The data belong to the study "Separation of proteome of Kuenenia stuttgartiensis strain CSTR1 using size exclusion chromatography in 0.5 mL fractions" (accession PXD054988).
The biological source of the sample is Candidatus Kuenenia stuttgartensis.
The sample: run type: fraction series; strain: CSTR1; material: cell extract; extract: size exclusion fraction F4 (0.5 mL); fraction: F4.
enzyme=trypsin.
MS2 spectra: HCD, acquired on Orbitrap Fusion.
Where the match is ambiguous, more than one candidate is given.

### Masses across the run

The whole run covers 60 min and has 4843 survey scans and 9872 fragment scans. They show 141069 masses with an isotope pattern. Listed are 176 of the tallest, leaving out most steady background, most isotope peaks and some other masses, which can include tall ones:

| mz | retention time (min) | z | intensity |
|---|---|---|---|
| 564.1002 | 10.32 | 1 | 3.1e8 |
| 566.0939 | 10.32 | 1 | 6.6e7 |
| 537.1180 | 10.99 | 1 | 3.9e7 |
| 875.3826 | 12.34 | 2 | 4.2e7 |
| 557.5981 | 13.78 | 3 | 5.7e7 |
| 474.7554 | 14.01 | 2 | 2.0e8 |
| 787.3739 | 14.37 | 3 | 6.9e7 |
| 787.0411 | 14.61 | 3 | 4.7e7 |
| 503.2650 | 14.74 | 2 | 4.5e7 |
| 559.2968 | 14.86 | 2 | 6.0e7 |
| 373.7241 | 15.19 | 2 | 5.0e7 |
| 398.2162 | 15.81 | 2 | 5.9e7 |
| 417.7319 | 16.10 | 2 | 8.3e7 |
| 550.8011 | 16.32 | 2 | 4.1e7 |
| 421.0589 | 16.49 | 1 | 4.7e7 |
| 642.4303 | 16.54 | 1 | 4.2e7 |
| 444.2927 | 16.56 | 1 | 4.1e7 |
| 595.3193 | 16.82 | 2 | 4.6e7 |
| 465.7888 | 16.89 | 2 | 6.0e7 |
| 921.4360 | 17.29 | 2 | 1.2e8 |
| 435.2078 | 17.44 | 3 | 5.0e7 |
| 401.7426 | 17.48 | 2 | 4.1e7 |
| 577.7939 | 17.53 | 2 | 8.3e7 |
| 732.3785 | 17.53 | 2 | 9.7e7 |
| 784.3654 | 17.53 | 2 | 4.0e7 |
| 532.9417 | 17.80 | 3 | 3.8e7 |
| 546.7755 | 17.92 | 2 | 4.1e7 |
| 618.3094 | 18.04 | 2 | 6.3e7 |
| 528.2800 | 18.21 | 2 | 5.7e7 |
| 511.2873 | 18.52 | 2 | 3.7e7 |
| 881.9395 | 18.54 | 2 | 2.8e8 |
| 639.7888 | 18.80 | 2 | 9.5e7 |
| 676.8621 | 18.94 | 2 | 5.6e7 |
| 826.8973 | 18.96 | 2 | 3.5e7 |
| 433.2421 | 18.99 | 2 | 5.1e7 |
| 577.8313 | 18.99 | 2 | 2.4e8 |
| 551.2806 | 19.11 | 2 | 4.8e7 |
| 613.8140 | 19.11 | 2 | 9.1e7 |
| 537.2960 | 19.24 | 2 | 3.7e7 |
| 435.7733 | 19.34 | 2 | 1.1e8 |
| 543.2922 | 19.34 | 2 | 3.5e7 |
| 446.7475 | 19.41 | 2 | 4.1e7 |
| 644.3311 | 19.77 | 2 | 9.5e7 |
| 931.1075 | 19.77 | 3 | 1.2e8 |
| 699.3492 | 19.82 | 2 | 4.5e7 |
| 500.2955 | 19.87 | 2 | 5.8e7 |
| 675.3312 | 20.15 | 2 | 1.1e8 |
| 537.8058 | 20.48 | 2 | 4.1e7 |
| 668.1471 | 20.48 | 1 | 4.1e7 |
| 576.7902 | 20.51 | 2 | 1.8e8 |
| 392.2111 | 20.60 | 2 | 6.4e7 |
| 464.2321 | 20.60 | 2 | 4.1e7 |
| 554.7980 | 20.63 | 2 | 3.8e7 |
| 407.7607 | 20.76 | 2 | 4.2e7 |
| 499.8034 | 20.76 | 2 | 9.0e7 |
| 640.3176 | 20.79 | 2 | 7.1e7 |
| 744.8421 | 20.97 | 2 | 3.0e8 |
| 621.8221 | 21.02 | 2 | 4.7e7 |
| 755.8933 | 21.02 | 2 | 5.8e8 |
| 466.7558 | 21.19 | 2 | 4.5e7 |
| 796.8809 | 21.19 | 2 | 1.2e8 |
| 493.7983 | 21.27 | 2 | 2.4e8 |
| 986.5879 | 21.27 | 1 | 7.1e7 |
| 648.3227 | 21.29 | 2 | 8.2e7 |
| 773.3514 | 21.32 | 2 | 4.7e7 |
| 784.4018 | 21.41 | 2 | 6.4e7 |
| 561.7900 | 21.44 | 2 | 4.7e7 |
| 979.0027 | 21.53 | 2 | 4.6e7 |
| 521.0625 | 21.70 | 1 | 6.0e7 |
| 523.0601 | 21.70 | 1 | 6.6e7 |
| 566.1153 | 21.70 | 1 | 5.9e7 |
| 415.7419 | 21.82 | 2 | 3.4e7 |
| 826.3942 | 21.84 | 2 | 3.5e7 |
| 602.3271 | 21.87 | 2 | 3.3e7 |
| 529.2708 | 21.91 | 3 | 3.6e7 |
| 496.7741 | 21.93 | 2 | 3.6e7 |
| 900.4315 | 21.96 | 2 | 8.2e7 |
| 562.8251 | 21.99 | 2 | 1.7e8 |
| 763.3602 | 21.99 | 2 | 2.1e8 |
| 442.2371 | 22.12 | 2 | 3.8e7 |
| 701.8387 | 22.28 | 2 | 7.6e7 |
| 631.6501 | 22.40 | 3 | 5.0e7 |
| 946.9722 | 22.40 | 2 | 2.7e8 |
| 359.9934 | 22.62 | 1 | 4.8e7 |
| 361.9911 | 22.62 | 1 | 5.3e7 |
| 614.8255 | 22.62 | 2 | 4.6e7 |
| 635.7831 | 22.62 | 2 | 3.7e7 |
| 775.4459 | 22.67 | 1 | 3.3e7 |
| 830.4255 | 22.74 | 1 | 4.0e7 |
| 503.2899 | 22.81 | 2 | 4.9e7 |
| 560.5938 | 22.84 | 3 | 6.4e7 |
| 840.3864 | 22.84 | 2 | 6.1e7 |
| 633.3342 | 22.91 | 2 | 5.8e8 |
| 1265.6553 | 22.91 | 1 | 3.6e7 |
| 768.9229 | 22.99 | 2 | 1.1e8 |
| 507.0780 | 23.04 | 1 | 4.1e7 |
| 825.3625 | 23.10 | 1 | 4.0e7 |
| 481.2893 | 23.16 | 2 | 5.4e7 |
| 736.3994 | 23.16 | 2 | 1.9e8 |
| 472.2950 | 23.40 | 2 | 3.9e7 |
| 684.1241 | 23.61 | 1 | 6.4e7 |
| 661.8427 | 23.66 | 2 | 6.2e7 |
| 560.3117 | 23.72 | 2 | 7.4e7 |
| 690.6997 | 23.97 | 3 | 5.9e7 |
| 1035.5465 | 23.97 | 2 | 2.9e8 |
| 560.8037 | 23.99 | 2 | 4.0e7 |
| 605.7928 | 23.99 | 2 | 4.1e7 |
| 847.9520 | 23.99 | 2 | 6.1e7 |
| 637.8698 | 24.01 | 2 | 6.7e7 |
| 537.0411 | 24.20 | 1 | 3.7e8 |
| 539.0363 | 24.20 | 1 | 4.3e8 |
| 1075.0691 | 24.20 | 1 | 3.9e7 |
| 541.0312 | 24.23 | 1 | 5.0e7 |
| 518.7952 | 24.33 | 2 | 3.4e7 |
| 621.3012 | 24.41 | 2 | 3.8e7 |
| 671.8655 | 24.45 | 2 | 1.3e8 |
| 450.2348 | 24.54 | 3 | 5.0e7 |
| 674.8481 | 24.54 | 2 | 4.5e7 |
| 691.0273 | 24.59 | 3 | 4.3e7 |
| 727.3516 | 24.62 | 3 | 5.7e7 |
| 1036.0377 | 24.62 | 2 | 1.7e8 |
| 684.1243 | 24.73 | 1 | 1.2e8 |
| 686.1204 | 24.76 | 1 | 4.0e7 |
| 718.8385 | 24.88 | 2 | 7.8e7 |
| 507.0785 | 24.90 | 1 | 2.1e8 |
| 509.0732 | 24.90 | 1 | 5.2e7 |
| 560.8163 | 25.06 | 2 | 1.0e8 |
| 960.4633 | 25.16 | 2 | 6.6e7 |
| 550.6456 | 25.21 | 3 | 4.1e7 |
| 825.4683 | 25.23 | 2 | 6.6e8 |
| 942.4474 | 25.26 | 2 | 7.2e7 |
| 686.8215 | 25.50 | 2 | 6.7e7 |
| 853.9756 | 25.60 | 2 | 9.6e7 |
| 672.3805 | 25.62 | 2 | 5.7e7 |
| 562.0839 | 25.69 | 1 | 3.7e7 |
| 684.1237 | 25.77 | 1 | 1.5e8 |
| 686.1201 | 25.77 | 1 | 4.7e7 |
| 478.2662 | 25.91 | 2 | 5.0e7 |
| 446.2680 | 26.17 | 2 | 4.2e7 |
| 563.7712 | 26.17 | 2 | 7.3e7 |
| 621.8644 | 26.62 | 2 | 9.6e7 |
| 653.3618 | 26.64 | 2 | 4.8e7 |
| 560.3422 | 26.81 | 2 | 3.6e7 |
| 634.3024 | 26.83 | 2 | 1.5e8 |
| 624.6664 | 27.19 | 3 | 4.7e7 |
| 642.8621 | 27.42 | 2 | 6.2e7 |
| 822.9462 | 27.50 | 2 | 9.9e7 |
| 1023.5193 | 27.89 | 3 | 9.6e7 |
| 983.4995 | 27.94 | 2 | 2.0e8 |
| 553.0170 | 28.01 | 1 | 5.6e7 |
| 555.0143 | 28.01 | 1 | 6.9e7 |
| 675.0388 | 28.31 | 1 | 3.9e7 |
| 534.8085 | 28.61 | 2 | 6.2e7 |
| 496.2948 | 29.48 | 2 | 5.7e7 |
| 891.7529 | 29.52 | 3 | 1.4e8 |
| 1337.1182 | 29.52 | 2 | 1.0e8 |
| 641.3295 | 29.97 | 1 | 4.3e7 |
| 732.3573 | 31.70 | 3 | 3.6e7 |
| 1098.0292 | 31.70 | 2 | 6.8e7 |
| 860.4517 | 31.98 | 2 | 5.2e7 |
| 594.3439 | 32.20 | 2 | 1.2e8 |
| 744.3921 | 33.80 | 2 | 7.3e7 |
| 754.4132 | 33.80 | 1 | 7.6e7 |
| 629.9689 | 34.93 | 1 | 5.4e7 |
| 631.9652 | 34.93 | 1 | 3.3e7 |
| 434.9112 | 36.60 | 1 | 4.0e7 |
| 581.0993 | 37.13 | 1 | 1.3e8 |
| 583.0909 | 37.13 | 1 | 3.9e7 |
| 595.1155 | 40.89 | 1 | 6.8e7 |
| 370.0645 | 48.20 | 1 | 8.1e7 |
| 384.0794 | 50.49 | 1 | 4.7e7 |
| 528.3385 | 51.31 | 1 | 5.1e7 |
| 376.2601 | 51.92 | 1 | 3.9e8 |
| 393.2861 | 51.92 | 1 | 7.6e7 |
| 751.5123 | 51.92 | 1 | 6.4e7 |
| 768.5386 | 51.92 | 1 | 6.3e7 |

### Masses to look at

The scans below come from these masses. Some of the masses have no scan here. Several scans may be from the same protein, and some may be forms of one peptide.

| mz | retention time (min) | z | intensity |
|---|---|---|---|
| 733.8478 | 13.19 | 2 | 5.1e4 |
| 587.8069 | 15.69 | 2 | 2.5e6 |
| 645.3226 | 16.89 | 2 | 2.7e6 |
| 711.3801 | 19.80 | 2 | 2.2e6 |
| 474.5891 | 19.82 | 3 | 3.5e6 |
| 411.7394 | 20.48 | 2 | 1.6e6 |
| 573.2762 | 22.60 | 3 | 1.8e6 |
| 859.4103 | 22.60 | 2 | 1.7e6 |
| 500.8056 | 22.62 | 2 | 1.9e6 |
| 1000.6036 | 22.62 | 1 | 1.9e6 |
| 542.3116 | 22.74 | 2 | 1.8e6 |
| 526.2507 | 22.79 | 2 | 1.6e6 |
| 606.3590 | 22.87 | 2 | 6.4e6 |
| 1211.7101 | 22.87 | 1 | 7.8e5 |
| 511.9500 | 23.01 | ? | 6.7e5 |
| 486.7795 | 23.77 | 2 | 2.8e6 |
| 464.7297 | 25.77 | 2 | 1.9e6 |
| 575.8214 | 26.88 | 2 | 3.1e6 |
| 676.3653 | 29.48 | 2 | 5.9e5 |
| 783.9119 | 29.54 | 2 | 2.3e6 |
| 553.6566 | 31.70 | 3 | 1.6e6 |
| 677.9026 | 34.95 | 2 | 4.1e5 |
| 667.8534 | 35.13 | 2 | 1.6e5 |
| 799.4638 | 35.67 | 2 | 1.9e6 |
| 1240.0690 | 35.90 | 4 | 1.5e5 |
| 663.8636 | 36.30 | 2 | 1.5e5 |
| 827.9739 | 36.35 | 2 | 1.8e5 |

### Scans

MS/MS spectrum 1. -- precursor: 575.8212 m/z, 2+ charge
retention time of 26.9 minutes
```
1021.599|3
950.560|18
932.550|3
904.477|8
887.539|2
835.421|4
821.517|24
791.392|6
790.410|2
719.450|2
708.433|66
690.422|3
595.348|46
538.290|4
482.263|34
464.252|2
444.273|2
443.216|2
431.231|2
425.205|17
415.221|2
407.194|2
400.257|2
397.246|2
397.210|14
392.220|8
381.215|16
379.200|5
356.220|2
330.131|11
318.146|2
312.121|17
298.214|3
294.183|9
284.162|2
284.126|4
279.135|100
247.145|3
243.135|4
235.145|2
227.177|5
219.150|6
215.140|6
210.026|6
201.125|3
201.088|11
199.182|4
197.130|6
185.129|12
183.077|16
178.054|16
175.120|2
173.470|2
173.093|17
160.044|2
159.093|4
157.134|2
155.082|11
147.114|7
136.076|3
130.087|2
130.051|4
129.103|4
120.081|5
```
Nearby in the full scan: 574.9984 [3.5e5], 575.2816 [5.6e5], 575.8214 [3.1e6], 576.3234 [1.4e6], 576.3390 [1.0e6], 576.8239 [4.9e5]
Annotation: {"147.114": "y1 +K", "294.183": "y2 +F", "381.215": "y3 +S", "482.263": "y4 +T", "595.348": "y5 +L", "708.433": "y6 +L", "821.517": "y7 +I", "950.560": "y8 +E", "1021.599": "y9 +A", "201.088": "b2 +EA", "330.131": "b3 +E", "443.216": "b4 +I", "129.103": "y1-H2O", "130.087": "y1-NH3", "464.252": "y4-H2O", "690.422": "y6-H2O", "932.550": "y8-H2O", "183.077": "b2-H2O", "312.121": "b3-H2O", "425.205": "b4-H2O", "538.290": "b5-H2O", "173.093": "a2", "415.221": "a4", "197.130": "internal LT-H2O", "199.182": "internal IL-CO", "215.140": "internal LT", "227.177": "internal IL", "243.135": "internal EI", "356.220": "internal EIL", "120.081": "imm. F"}
Plausible peptides:
1. EAEILLTSFK (99%)

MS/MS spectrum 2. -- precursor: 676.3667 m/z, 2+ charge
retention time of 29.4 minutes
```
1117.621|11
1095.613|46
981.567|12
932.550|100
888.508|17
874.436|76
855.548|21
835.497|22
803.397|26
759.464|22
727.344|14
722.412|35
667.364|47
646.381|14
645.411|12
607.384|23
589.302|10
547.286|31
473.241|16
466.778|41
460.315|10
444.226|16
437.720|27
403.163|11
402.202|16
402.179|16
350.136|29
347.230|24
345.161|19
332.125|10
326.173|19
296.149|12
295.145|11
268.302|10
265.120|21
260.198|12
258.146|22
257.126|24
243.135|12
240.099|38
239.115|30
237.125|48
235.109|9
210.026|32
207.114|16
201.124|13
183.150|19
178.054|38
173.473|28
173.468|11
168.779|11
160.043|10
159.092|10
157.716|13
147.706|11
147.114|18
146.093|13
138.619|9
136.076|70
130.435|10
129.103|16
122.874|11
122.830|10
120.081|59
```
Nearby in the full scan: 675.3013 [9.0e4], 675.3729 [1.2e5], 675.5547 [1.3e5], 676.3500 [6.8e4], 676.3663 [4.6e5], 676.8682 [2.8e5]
Annotation: {"147.114": "y1 +K", "260.198": "y2 +L", "347.230": "y3 +S", "460.315": "y4 +I", "607.384": "y5 +F", "722.412": "y6 +D", "835.497": "y7 +I", "932.550": "y8 +P", "466.778": "y8(2+)", "1095.613": "y9 +Y", "257.126": "b2 +QQ", "129.103": "y1-H2O", "239.115": "b2-H2O", "240.099": "b2-NH3", "402.179": "b3-H2O", "403.163": "b3-NH3", "727.344": "b6-H2O", "667.364": "precursor-H2O(2+)", "201.124": "internal IS", "326.173": "internal PID", "473.241": "internal PIDF", "120.081": "imm. F", "136.076": "imm. Y"}
Plausible peptides:
1. QQYPIDFISLK (99%)

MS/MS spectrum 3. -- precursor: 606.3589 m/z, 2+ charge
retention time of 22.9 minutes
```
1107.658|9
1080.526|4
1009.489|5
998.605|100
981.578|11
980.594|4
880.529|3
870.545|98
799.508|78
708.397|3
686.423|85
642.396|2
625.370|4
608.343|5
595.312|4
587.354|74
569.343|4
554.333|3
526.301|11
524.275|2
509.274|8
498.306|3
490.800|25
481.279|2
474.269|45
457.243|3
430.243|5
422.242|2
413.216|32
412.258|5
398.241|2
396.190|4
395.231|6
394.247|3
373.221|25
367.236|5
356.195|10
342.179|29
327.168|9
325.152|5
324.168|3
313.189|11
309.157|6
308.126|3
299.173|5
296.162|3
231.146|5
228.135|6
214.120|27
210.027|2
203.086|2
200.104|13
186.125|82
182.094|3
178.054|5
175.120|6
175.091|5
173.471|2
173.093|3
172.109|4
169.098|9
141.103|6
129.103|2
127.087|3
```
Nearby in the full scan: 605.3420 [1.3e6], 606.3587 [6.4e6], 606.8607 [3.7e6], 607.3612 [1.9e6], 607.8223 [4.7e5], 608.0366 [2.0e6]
Annotation: {"175.120": "y1 +R", "373.221": "y3 +PT", "474.269": "y4 +T", "587.354": "y5 +L", "686.423": "y6 +V", "799.508": "y7 +L", "870.545": "y8 +A", "998.605": "y9 +Q", "214.120": "b2 +NV", "342.179": "b3 +Q", "413.216": "b4 +A", "526.301": "b5 +L", "625.370": "b6 +V", "356.195": "y3-NH3", "457.243": "y4-NH3", "569.343": "y5-H2O", "980.594": "y9-H2O", "981.578": "y9-NH3", "490.800": "y9-H2O(2+)", "324.168": "b3-H2O", "325.152": "b3-NH3", "396.190": "b4-NH3", "509.274": "b5-NH3", "608.343": "b6-NH3", "186.125": "a2", "498.306": "a5", "172.109": "internal QA-CO", "200.104": "internal QA", "228.135": "internal VQ", "299.173": "internal VQA", "313.189": "internal QAL", "412.258": "internal VQAL"}
Plausible peptides:
1. NVQALVLTPTR (99%)

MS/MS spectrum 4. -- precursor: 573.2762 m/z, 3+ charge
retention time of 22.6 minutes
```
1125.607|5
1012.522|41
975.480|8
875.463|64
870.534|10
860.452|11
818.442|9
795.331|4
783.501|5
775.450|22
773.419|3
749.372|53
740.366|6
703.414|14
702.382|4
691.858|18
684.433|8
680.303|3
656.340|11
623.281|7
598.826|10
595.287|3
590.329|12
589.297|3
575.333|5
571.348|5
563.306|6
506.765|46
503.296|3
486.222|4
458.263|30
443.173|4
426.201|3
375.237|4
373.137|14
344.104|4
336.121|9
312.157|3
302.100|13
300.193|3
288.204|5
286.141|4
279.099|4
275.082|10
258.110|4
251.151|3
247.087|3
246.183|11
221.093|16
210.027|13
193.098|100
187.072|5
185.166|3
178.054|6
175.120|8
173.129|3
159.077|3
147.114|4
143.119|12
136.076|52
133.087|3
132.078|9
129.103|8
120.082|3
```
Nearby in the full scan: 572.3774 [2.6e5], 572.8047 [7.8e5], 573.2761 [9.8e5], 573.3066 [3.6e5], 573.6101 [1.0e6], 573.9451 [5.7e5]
Annotation: {"175.120": "y1 +R", "288.204": "y2 +L", "375.237": "y3 +S", "503.296": "y4 +Q", "590.329": "y5 +S", "703.414": "y6 +I", "818.442": "y7 +D", "875.463": "y8 +G", "1012.522": "y9 +H", "506.765": "y9(2+)", "1125.607": "y10 +L", "563.306": "y10(2+)", "598.826": "y11(2+) +A", "656.340": "y12(2+) +D", "691.858": "y13(2+) +A", "749.372": "y14(2+) +D", "221.093": "b2 +GY", "336.121": "b3 +D", "740.366": "y14-H2O(2+)", "193.098": "a2", "159.077": "internal DA-CO", "187.072": "internal DA", "251.151": "internal LH", "258.110": "internal ADA", "279.099": "internal YD", "286.141": "internal GDI", "302.100": "internal DAD", "373.137": "internal DADA", "136.076": "imm. Y"}
Plausible peptides:
1. GYDADALHGDISQSLR (99%)

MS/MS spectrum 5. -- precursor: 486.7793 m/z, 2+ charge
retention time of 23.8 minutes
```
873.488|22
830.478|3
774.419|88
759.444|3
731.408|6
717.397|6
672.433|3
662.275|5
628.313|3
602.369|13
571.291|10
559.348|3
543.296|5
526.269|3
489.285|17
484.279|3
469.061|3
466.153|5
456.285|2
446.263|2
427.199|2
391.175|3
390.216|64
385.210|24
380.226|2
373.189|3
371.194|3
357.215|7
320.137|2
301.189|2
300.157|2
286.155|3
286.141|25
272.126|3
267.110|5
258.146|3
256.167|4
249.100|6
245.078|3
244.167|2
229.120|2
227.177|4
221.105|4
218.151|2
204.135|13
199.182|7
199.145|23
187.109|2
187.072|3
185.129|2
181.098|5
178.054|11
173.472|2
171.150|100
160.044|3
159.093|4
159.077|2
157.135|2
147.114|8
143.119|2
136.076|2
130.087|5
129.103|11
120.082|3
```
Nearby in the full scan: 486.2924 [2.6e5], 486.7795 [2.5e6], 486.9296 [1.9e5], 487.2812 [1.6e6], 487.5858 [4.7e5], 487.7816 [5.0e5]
Annotation: {"147.114": "y1 +K", "204.135": "y2 +G", "390.216": "y3 +W", "489.285": "y4 +V", "602.369": "y5 +I", "717.397": "y6 +D", "774.419": "y7 +G", "873.488": "y8 +V", "199.145": "b2 +VV", "256.167": "b3 +G", "371.194": "b4 +D", "484.279": "b5 +I", "129.103": "y1-H2O", "130.087": "y1-NH3", "187.109": "y2-NH3", "373.189": "y3-NH3", "171.150": "a2", "456.285": "a5", "229.120": "internal DI", "272.126": "internal VGD", "286.141": "internal GDI", "286.155": "internal VW", "385.210": "internal VGDI", "159.093": "imm. W"}
Plausible peptides:
1. VVGDIVWGK (99%)

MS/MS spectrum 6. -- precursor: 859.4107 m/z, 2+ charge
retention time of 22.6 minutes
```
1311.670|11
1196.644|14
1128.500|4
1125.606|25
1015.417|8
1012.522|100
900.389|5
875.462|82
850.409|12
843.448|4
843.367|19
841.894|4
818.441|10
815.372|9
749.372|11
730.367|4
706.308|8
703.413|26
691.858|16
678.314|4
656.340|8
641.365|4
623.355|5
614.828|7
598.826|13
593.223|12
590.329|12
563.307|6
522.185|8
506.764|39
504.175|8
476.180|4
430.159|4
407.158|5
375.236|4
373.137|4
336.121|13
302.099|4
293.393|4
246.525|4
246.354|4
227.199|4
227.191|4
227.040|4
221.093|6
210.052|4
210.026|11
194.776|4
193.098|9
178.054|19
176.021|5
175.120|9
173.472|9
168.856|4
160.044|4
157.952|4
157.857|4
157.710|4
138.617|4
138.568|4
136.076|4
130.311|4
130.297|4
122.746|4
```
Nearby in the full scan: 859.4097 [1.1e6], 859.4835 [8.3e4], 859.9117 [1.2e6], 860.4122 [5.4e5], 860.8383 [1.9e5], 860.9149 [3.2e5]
The same neutral mass as scan 4, in a different charge state and at about the same time. Shared peaks include that scan's y9, y9(2+), y10, y10(2+), y11(2+), y12(2+), y13(2+) and y14(2+).
Annotation: {"175.120": "y1 +R", "375.236": "y3 +SL", "590.329": "y5 +SQ", "703.413": "y6 +I", "818.441": "y7 +D", "875.462": "y8 +G", "1012.522": "y9 +H", "506.764": "y9(2+)", "1125.606": "y10 +L", "563.307": "y10(2+)", "1196.644": "y11 +A", "598.826": "y11(2+)", "1311.670": "y12 +D", "656.340": "y12(2+)", "691.858": "y13(2+) +A", "749.372": "y14(2+) +D", "221.093": "b2 +GY", "336.121": "b3 +D", "407.158": "b4 +A", "522.185": "b5 +D", "593.223": "b6 +A", "706.308": "b7 +L", "843.367": "b8 +H", "900.389": "b9 +G", "1015.417": "b10 +D", "1128.500": "b11 +I", "504.175": "b5-H2O", "193.098": "a2", "678.314": "a7", "815.372": "a8", "850.409": "precursor-H2O(2+)", "302.099": "internal DAD", "373.137": "internal DADA", "136.076": "imm. Y"}
Plausible peptides:
1. GYDADALHGDISQSLR (99%)

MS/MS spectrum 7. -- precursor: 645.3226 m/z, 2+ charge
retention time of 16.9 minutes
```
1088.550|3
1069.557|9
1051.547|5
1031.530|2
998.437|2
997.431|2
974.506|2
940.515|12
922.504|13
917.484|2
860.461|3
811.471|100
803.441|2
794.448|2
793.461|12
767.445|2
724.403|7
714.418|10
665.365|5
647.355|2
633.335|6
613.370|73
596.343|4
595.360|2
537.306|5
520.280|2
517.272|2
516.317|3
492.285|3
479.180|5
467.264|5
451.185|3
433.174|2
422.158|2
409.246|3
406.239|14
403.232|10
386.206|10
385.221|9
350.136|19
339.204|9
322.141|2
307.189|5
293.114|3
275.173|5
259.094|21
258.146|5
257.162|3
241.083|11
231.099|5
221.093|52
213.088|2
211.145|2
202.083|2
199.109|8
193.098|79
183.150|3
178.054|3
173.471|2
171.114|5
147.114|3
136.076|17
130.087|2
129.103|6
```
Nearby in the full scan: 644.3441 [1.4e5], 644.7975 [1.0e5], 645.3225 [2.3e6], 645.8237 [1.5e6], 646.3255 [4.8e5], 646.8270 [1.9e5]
Annotation: {"147.114": "y1 +K", "275.173": "y2 +Q", "403.232": "y3 +Q", "516.317": "y4 +I", "613.370": "y5 +P", "307.189": "y5(2+)", "714.418": "y6 +T", "811.471": "y7 +P", "406.239": "y7(2+)", "940.515": "y8 +E", "1069.557": "y9 +E", "221.093": "b2 +GY", "350.136": "b3 +E", "479.180": "b4 +E", "129.103": "y1-H2O", "130.087": "y1-NH3", "257.162": "y2-H2O", "258.146": "y2-NH3", "385.221": "y3-H2O", "386.206": "y3-NH3", "596.343": "y5-NH3", "793.461": "y7-H2O", "794.448": "y7-NH3", "922.504": "y8-H2O", "1051.547": "y9-H2O", "193.098": "a2", "322.141": "a3", "451.185": "a4", "171.114": "internal PT-CO", "183.150": "internal PI-CO", "199.109": "internal PT", "211.145": "internal PI", "231.099": "internal EE-CO", "241.083": "internal EE-H2O", "259.094": "internal EE", "293.114": "internal YE", "339.204": "internal PIQ", "409.246": "internal PTPI", "422.158": "internal YEE", "467.264": "internal PIQQ", "537.306": "internal PTPIQ", "665.365": "internal PTPIQQ", "136.076": "imm. Y"}
Plausible peptides:
1. GYEEPTPIQQK (99%)

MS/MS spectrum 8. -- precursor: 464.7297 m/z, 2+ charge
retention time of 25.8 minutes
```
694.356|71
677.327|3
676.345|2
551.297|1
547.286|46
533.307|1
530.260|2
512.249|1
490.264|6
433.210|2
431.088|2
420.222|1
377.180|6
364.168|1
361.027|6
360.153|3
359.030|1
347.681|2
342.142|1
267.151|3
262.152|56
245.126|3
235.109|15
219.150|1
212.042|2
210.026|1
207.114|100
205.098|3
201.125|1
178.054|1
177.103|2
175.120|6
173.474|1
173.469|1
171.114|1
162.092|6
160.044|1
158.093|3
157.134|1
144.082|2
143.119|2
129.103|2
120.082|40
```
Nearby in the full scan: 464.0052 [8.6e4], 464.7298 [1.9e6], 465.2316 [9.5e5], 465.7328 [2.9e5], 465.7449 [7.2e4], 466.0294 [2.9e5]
Annotation: {"175.120": "y1 +R", "262.152": "y2 +S", "377.180": "y3 +D", "490.264": "y4 +L", "547.286": "y5 +G", "694.356": "y6 +F", "347.681": "y6(2+)", "235.109": "b2 +SF", "158.093": "y1-NH3", "245.126": "y2-NH3", "360.153": "y3-NH3", "530.260": "y5-NH3", "676.345": "y6-H2O", "677.327": "y6-NH3", "364.168": "b3-H2O", "207.114": "a2", "143.119": "internal GL-CO", "171.114": "internal GL", "177.103": "internal FG-CO", "205.098": "internal FG", "433.210": "internal FGLD", "120.082": "imm. F"}
Plausible peptides:
1. SFFGLDSR (99%)

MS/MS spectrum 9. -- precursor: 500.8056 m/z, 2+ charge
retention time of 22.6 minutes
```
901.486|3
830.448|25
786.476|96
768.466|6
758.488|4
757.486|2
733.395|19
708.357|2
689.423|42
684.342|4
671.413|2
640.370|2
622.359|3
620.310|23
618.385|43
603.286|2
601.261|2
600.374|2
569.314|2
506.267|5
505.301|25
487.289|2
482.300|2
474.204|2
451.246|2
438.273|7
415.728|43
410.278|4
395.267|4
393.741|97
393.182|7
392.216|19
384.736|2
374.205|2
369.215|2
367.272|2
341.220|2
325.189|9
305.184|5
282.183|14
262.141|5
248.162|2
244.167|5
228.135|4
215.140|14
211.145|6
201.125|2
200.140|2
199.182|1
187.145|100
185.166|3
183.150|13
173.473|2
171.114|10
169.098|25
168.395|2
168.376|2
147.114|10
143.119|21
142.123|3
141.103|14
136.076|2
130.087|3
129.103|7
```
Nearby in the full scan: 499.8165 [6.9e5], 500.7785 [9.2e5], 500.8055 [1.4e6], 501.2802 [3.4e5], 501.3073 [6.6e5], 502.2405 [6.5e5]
Annotation: {"147.114": "y1 +K", "248.162": "y2 +T", "305.184": "y3 +G", "392.216": "y4 +S", "505.301": "y5 +L", "618.385": "y6 +I", "689.423": "y7 +A", "786.476": "y8 +P", "393.741": "y8(2+)", "215.140": "b2 +TI", "129.103": "y1-H2O", "130.087": "y1-NH3", "374.205": "y4-H2O", "487.289": "y5-H2O", "600.374": "y6-H2O", "671.413": "y7-H2O", "768.466": "y8-H2O", "384.736": "y8-H2O(2+)", "187.145": "a2", "141.103": "internal PA-CO", "169.098": "internal PA", "183.150": "internal IP-CO", "201.125": "internal LS", "211.145": "internal IP", "282.183": "internal IPA", "395.267": "internal IPAI", "482.300": "internal PAILS"}
Plausible peptides:
1. TIPAILSGTK (99%)

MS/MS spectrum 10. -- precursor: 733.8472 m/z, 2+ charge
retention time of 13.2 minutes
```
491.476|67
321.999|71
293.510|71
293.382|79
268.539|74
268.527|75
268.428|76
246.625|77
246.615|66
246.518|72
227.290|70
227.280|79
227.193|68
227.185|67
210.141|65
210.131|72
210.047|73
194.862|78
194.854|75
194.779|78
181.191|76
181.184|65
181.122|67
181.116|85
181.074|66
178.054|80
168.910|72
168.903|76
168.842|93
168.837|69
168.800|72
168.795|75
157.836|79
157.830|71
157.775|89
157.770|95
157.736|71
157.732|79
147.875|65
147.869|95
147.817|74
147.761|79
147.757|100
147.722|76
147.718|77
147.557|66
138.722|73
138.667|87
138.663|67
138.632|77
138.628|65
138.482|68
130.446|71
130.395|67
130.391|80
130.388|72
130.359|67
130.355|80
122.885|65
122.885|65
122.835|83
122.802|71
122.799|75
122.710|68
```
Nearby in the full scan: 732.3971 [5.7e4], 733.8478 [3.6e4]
Annotation: no assignments
Plausible peptides: unidentified

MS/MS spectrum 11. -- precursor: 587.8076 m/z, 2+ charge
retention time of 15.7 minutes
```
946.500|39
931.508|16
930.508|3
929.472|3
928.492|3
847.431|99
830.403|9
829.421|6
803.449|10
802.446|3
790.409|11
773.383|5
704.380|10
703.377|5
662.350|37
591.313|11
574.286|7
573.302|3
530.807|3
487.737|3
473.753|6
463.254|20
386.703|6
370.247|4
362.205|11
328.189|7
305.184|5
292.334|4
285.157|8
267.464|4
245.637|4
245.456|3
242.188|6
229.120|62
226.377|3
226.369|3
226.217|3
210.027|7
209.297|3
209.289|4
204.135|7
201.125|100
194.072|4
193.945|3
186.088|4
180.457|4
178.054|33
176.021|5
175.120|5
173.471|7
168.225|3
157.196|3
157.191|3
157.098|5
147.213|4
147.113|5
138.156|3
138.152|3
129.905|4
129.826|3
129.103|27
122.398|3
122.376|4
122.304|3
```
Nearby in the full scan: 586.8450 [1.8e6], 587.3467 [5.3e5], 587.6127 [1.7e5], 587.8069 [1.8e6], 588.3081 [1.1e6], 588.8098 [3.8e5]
Annotation: {"147.113": "y1 +K", "204.135": "y2 +G", "305.184": "y3 +T", "362.205": "y4 +G", "463.254": "y5 +T", "591.313": "y6 +Q", "662.350": "y7 +A", "790.409": "y8 +Q", "847.431": "y9 +G", "946.500": "y10 +V", "473.753": "y10(2+)", "229.120": "b2 +DI", "328.189": "b3 +V", "129.103": "y1-H2O", "573.302": "y6-H2O", "574.286": "y6-NH3", "773.383": "y8-NH3", "386.703": "y8-H2O(2+)", "829.421": "y9-H2O", "830.403": "y9-NH3", "928.492": "y10-H2O", "929.472": "y10-NH3", "201.125": "a2", "157.098": "internal VG", "186.088": "internal GQ", "285.157": "internal VGQ"}
Plausible peptides:
1. DIVGQAQTGTGK (99%)
Probable second peptide in the scan: LKQVTVVNDR (2+), giving y1 175.120, b2 242.188, b3 370.247, y6 703.377, y7 802.446, y8 930.508

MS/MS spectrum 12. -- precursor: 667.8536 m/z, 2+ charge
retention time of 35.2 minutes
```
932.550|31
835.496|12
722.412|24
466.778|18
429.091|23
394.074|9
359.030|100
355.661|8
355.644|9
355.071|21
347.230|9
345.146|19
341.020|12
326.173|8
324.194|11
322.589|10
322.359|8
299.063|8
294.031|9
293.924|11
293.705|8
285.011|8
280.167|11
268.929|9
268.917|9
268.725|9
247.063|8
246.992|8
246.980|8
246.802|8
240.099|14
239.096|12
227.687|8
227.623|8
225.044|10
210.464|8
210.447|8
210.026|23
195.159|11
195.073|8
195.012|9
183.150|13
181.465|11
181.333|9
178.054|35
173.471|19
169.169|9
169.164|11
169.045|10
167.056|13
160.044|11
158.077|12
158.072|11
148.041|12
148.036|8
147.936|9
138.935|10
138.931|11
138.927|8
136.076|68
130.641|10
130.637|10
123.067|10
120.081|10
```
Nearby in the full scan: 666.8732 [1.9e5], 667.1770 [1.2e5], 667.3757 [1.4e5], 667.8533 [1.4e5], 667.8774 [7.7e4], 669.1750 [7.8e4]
Relative to scan 2, this peptide measures about 17.03 Da lighter. The peaks in common include scan 2's y3, y6, y7, y8 and y8(2+). Shifted by that mass: scan 2's b2 to 240.099.
Annotation: {"347.230": "y3 +SLK", "722.412": "y6 +DFI", "835.496": "y7 +I", "932.550": "y8 +P", "466.778": "y8(2+)", "240.099": "b2 +[Gln->pyro-Glu]-QQ", "326.173": "internal PID", "120.081": "imm. F", "136.076": "imm. Y"}
Plausible peptides:
1. [Gln->pyro-Glu]-QQYPIDFISLK (98%)

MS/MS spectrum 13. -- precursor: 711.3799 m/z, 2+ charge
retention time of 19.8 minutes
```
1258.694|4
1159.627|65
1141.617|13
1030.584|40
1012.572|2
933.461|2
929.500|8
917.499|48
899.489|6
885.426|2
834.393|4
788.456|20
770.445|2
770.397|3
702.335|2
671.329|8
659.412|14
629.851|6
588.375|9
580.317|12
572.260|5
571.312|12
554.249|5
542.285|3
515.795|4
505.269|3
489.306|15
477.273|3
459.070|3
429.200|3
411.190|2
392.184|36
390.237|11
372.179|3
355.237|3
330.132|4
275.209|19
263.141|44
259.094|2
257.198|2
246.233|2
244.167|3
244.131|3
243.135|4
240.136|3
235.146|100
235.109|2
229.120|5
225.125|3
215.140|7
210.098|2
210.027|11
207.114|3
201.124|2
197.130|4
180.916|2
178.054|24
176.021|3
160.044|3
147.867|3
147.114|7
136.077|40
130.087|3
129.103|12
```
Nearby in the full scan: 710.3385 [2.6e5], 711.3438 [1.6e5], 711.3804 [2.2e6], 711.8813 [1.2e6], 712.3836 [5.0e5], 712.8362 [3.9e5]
Annotation: {"147.114": "y1 +K", "275.209": "y2 +K", "390.237": "y3 +D", "489.306": "y4 +V", "588.375": "y5 +V", "659.412": "y6 +A", "788.456": "y7 +E", "917.499": "y8 +E", "1030.584": "y9 +I", "515.795": "y9(2+)", "1159.627": "y10 +E", "580.317": "y10(2+)", "1258.694": "y11 +V", "629.851": "y11(2+)", "263.141": "b2 +YV", "392.184": "b3 +E", "505.269": "b4 +I", "834.393": "b7 +EEA", "933.461": "b8 +V", "129.103": "y1-H2O", "130.087": "y1-NH3", "257.198": "y2-H2O", "770.445": "y7-H2O", "899.489": "y8-H2O", "1012.572": "y9-H2O", "1141.617": "y10-H2O", "571.312": "y10-H2O(2+)", "235.146": "a2", "477.273": "a4", "201.124": "internal VE-CO", "215.140": "internal EI-CO", "225.125": "internal EI-H2O", "229.120": "internal VE", "243.135": "internal EI", "244.131": "internal DK", "259.094": "internal EE", "330.132": "internal EEA", "372.179": "internal EIE", "429.200": "internal EEAV", "136.077": "imm. Y"}
Plausible peptides:
1. YVEIEEAVVDKK (99%)

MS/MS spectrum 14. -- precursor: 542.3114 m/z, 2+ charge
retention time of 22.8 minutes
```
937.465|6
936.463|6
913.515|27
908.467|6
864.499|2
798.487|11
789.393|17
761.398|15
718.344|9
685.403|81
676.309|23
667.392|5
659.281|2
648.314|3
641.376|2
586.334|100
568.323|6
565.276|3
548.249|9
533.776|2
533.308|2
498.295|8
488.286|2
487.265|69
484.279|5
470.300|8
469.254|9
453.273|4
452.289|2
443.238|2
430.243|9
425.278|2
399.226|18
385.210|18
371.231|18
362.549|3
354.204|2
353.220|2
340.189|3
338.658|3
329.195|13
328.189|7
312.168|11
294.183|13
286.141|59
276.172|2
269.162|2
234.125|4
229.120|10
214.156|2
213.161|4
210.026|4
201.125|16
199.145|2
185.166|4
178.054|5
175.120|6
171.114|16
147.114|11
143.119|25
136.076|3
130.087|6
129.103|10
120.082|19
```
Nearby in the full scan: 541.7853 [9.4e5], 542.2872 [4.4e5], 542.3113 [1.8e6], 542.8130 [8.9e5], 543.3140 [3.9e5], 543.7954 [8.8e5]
Annotation: {"175.120": "y1 +R", "329.195": "y3 +PG", "430.243": "y4 +T", "487.265": "y5 +G", "586.334": "y6 +V", "685.403": "y7 +V", "798.487": "y8 +I", "913.515": "y9 +D", "171.114": "b2 +GI", "286.141": "b3 +D", "399.226": "b4 +I", "498.295": "b5 +V", "312.168": "y3-NH3", "469.254": "y5-H2O", "568.323": "y6-H2O", "667.392": "y7-H2O", "143.119": "a2", "371.231": "a4", "470.300": "a5", "533.308": "precursor-H2O(2+)", "185.166": "internal IV-CO", "199.145": "internal VV", "201.125": "internal ID-CO", "213.161": "internal IV", "229.120": "internal ID", "328.189": "internal DIV"}
Plausible peptides:
1. GIDIVVGTPGR (99%)

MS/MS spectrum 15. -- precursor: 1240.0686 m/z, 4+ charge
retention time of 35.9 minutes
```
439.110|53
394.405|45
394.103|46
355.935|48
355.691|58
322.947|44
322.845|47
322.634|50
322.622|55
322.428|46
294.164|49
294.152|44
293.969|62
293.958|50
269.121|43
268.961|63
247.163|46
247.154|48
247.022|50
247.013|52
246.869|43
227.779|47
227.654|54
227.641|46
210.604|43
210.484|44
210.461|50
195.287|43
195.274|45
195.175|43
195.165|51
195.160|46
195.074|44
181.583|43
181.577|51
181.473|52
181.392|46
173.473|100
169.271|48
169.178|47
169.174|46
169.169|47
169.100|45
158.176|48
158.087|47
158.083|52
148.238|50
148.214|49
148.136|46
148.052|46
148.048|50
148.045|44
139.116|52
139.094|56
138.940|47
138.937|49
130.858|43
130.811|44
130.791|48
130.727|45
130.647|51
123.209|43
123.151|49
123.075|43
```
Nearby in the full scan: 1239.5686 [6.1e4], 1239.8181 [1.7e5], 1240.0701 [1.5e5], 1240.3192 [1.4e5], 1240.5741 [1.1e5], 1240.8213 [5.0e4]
Annotation: no assignments
Plausible peptides: no confident match

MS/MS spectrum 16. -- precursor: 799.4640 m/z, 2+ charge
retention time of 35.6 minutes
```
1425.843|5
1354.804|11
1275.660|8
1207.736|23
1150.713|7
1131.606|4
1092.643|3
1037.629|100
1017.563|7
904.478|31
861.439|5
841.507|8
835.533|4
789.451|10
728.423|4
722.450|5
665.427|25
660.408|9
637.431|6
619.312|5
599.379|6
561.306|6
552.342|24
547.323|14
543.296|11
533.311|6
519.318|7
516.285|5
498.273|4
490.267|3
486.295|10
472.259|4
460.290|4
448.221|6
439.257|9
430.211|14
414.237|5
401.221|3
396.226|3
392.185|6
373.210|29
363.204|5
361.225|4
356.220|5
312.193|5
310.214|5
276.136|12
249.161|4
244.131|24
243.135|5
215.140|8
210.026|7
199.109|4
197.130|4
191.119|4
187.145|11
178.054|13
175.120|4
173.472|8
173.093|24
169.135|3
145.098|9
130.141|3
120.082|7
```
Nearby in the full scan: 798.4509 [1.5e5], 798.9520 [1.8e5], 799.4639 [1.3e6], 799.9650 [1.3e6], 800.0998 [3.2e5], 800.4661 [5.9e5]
Annotation: {"373.210": "y3 +PEK", "486.295": "y4 +L", "599.379": "y5 +L", "728.423": "y6 +E", "841.507": "y7 +L", "1037.629": "y9 +PV", "519.318": "y9(2+)", "1150.713": "y10 +L", "1207.736": "y11 +G", "1354.804": "y12 +F", "1425.843": "y13 +A", "173.093": "b2 +TA", "244.131": "b3 +A", "448.221": "b5 +FG", "561.306": "b6 +L", "430.211": "b5-H2O", "543.296": "b6-H2O", "145.098": "a2", "533.311": "a6", "169.135": "internal PV-CO", "197.130": "internal PV", "215.140": "internal LE-CO", "243.135": "internal LE", "276.136": "internal AFG", "310.214": "internal LPV", "356.220": "internal LEL", "439.257": "internal PVLE", "552.342": "internal PVLEL", "665.427": "internal PVLELL", "120.082": "imm. F"}
Plausible peptides:
1. TAAFGLPVLELLPEK (99%)

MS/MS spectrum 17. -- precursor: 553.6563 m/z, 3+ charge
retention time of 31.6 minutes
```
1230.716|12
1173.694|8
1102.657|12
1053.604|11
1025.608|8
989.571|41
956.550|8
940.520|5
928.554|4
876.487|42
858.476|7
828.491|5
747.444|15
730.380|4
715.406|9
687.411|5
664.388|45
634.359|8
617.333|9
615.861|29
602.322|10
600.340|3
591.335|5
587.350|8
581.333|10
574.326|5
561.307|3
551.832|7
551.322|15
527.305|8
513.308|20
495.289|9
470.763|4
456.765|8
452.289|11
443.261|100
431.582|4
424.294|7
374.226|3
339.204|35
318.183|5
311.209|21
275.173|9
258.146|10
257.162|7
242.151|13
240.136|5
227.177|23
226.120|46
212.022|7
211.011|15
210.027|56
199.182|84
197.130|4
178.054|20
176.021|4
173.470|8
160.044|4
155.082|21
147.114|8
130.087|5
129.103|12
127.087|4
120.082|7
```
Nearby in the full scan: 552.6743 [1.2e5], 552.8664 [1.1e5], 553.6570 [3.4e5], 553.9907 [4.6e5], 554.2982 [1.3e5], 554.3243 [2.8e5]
Annotation: no assignments
Plausible peptides: no peptide assigned

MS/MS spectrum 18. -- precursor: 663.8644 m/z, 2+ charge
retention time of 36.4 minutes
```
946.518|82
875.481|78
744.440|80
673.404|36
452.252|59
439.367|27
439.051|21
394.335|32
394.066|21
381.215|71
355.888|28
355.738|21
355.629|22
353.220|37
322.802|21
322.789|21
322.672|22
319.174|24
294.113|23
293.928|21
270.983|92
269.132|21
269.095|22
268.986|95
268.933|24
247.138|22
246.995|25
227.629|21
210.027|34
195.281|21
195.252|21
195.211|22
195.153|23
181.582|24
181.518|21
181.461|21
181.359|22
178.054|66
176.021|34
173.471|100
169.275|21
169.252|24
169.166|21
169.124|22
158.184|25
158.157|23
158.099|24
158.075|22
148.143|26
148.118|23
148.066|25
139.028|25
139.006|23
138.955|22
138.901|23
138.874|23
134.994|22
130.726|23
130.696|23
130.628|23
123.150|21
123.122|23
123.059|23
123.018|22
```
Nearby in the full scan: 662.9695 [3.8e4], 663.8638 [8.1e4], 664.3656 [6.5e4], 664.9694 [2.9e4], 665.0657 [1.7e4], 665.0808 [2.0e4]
Annotation: no assignments
Plausible peptides: no reliable match

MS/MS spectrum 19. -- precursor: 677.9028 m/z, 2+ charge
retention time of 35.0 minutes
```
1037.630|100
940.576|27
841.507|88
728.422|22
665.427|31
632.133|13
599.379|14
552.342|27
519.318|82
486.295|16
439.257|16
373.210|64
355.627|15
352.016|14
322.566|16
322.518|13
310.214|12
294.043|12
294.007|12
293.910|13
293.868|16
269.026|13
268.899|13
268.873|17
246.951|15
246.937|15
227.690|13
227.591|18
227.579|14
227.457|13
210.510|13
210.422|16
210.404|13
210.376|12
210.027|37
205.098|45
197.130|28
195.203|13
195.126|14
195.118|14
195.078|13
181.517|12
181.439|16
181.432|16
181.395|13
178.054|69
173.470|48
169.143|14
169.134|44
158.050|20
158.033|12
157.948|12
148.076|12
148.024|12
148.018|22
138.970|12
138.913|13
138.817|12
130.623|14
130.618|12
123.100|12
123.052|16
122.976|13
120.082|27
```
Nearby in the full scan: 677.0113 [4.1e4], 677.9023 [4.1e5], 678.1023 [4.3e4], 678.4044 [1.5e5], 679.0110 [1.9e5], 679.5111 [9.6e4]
Against scan 16, the neutral mass is about 243.12 Da lighter. The peaks in common include that scan's y3, y4, y5, y6, y7, y9 and y9(2+). Moved by the same mass: scan 16's b5 to 205.098 (b2 here).
Annotation: {"373.210": "y3 +PEK", "486.295": "y4 +L", "599.379": "y5 +L", "728.422": "y6 +E", "841.507": "y7 +L", "940.576": "y8 +V", "1037.630": "y9 +P", "519.318": "y9(2+)", "205.098": "b2 +FG", "310.214": "internal LPV", "439.257": "internal PVLE", "552.342": "internal PVLEL", "665.427": "internal PVLELL", "120.082": "imm. F"}
Plausible peptides:
1. FGLPVLELLPEK (99%)

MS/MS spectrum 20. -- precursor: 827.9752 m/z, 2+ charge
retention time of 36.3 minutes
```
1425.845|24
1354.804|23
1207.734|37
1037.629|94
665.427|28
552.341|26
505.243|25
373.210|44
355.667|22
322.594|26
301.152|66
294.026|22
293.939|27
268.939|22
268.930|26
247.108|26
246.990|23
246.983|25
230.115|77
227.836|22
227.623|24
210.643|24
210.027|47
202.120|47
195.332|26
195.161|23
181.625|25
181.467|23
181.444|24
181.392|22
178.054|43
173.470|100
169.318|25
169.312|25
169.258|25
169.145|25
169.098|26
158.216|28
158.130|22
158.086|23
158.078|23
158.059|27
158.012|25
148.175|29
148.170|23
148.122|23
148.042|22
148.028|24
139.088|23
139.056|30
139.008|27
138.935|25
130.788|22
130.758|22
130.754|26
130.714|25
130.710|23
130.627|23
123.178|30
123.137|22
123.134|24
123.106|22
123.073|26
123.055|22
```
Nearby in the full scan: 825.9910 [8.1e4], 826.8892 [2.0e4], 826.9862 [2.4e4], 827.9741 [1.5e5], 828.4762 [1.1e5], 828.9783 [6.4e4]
Annotation: {"373.210": "y3 +PEK", "1037.629": "y9", "1207.734": "y11 +GL", "1354.804": "y12 +F", "1425.845": "y13 +A", "230.115": "b2 +[Carbamidomethyl]-TA", "301.152": "b3 +A", "505.243": "b5 +FG", "202.120": "a2", "552.341": "internal PVLEL", "665.427": "internal PVLELL"}
Plausible peptides:
1. [Carbamidomethyl]-TAAFGLPVLELLPEK (35%)
2. none of these (65%)

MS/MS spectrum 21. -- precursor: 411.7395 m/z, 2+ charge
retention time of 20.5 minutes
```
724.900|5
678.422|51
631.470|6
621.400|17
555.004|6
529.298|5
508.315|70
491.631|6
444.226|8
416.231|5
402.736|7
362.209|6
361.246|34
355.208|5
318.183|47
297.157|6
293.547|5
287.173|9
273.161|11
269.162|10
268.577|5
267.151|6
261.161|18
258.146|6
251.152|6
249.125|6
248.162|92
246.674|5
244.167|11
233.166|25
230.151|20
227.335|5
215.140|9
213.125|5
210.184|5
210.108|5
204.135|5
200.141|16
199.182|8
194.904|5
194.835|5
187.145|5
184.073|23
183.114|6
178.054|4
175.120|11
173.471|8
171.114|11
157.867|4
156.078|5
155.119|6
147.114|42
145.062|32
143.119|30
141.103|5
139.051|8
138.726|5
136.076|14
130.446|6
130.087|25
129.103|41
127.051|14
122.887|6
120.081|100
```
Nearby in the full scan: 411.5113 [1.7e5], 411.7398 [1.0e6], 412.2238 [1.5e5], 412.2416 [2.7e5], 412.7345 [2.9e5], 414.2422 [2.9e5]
Annotation: {"147.114": "y1 +K", "248.162": "y2 +T", "361.246": "y3 +I", "508.315": "y4 +F", "621.400": "y5 +L", "678.422": "y6 +G", "145.062": "b2 +GS", "129.103": "y1-H2O", "130.087": "y1-NH3", "230.151": "y2-H2O", "127.051": "b2-H2O", "184.073": "b3-H2O", "297.157": "b4-H2O", "444.226": "b5-H2O", "402.736": "precursor-H2O(2+)", "143.119": "internal GL-CO", "171.114": "internal GL", "187.145": "internal IT-CO", "215.140": "internal IT", "233.166": "internal LF-CO", "258.146": "internal SGL", "261.161": "internal LF", "318.183": "internal GLF", "362.209": "internal FIT", "120.081": "imm. F"}
Plausible peptides:
1. GSGLFITK (99%)

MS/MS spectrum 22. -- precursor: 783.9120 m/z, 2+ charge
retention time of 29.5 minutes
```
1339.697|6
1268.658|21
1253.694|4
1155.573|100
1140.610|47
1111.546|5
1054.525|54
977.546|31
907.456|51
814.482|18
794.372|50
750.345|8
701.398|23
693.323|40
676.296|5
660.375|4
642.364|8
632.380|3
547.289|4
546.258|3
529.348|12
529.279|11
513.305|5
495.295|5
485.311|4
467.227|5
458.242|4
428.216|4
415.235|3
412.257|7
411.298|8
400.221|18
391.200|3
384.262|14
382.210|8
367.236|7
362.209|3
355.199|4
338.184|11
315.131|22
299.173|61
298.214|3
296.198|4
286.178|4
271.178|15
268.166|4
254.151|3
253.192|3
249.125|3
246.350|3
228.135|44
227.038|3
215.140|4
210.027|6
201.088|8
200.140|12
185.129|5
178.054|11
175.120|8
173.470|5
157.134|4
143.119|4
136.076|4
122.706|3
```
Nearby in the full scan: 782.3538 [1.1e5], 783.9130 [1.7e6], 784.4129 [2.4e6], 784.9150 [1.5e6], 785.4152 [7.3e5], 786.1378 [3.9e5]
Annotation: {"175.120": "y1 +R", "338.184": "y2 +Y", "467.227": "y3 +E", "693.323": "y5 +PE", "794.372": "y6 +T", "907.456": "y7 +I", "1054.525": "y8 +F", "1155.573": "y9 +T", "1268.658": "y10 +I", "1339.697": "y11 +A", "228.135": "b3 +GGI", "299.173": "b4 +A", "412.257": "b5 +I", "513.305": "b6 +T", "660.375": "b7 +F", "676.296": "y5-NH3", "495.295": "b6-H2O", "642.364": "b7-H2O", "200.140": "a3", "271.178": "a4", "384.262": "a5", "485.311": "a6", "632.380": "a7", "157.134": "internal IA-CO", "185.129": "internal IA", "215.140": "internal IT", "249.125": "internal TF", "268.166": "internal AIT-H2O", "286.178": "internal AIT", "298.214": "internal IAI", "362.209": "internal ITF", "136.076": "imm. Y"}
Plausible peptides:
1. GGIAITFITPEEYR (99%)

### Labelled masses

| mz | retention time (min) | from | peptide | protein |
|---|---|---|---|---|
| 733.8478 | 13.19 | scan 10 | no label | - |
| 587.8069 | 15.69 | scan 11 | DIVGQAQTGTGK | DeaD |
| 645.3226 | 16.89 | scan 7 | GYEEPTPIQQK | DeaD |
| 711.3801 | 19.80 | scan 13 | YVEIEEAVVDKK | DeaD |
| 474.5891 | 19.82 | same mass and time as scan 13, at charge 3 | YVEIEEAVVDKK | DeaD |
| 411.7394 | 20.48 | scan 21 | GSGLFITK | DeaD |
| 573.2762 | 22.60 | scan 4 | GYDADALHGDISQSLR | DeaD |
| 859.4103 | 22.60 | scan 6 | GYDADALHGDISQSLR | DeaD |
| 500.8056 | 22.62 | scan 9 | TIPAILSGTK | DeaD |
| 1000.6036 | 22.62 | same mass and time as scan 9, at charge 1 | TIPAILSGTK | DeaD |
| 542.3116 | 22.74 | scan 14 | GIDIVVGTPGR | DeaD |
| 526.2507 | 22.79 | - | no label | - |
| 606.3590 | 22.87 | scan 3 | NVQALVLTPTR | DeaD |
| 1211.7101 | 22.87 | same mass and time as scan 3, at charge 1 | NVQALVLTPTR | DeaD |
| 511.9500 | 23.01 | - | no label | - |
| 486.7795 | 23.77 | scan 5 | VVGDIVWGK | cydA |
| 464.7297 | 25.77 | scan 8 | SFFGLDSR | cydA |
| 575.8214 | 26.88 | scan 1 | EAEILLTSFK | DeaD |
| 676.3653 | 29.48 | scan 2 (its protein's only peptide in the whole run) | QQYPIDFISLK | Uncharacterized protein (Q1Q2P7) (rests on one peptide) |
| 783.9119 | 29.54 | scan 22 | GGIAITFITPEEYR | DeaD |
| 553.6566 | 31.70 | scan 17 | no label | - |
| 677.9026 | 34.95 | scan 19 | FGLPVLELLPEK | DeaD |
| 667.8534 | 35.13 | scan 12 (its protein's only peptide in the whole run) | [Gln->pyro-Glu]-QQYPIDFISLK | Uncharacterized protein (Q1Q2P7) (rests on one peptide) |
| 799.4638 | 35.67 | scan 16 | TAAFGLPVLELLPEK | DeaD |
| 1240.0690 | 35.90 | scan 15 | no label | - |
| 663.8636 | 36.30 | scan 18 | no label | - |
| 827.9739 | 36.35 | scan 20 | [Carbamidomethyl]-TAAFGLPVLELLPEK (only a guess) | DeaD, if the peptide is right |

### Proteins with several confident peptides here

- Scans 1, 3, 4, 6, 7, 9, 11, 13, 14, 16, 19, 21 and 22: 12 peptides of DEAD-box ATP-dependent RNA helicase RhpA (DeaD, Q1Q7A6, Kuenenia stuttgartiensis). These scans cover residues 21-68, 71-81, 121-131, 265-280, 338-351, 433-444, 497-506 and 511-518 of its 524 residues. Scan 20 may belong here too.
- Scans 5 and 8: 2 peptides of Putative subunit 1 of alternative cytochrome bd quinol oxidase (CydA) (cydA, Q1PZE5, Kuenenia stuttgartiensis). These scans cover residues 91-98 and 601-609 of its 699 residues.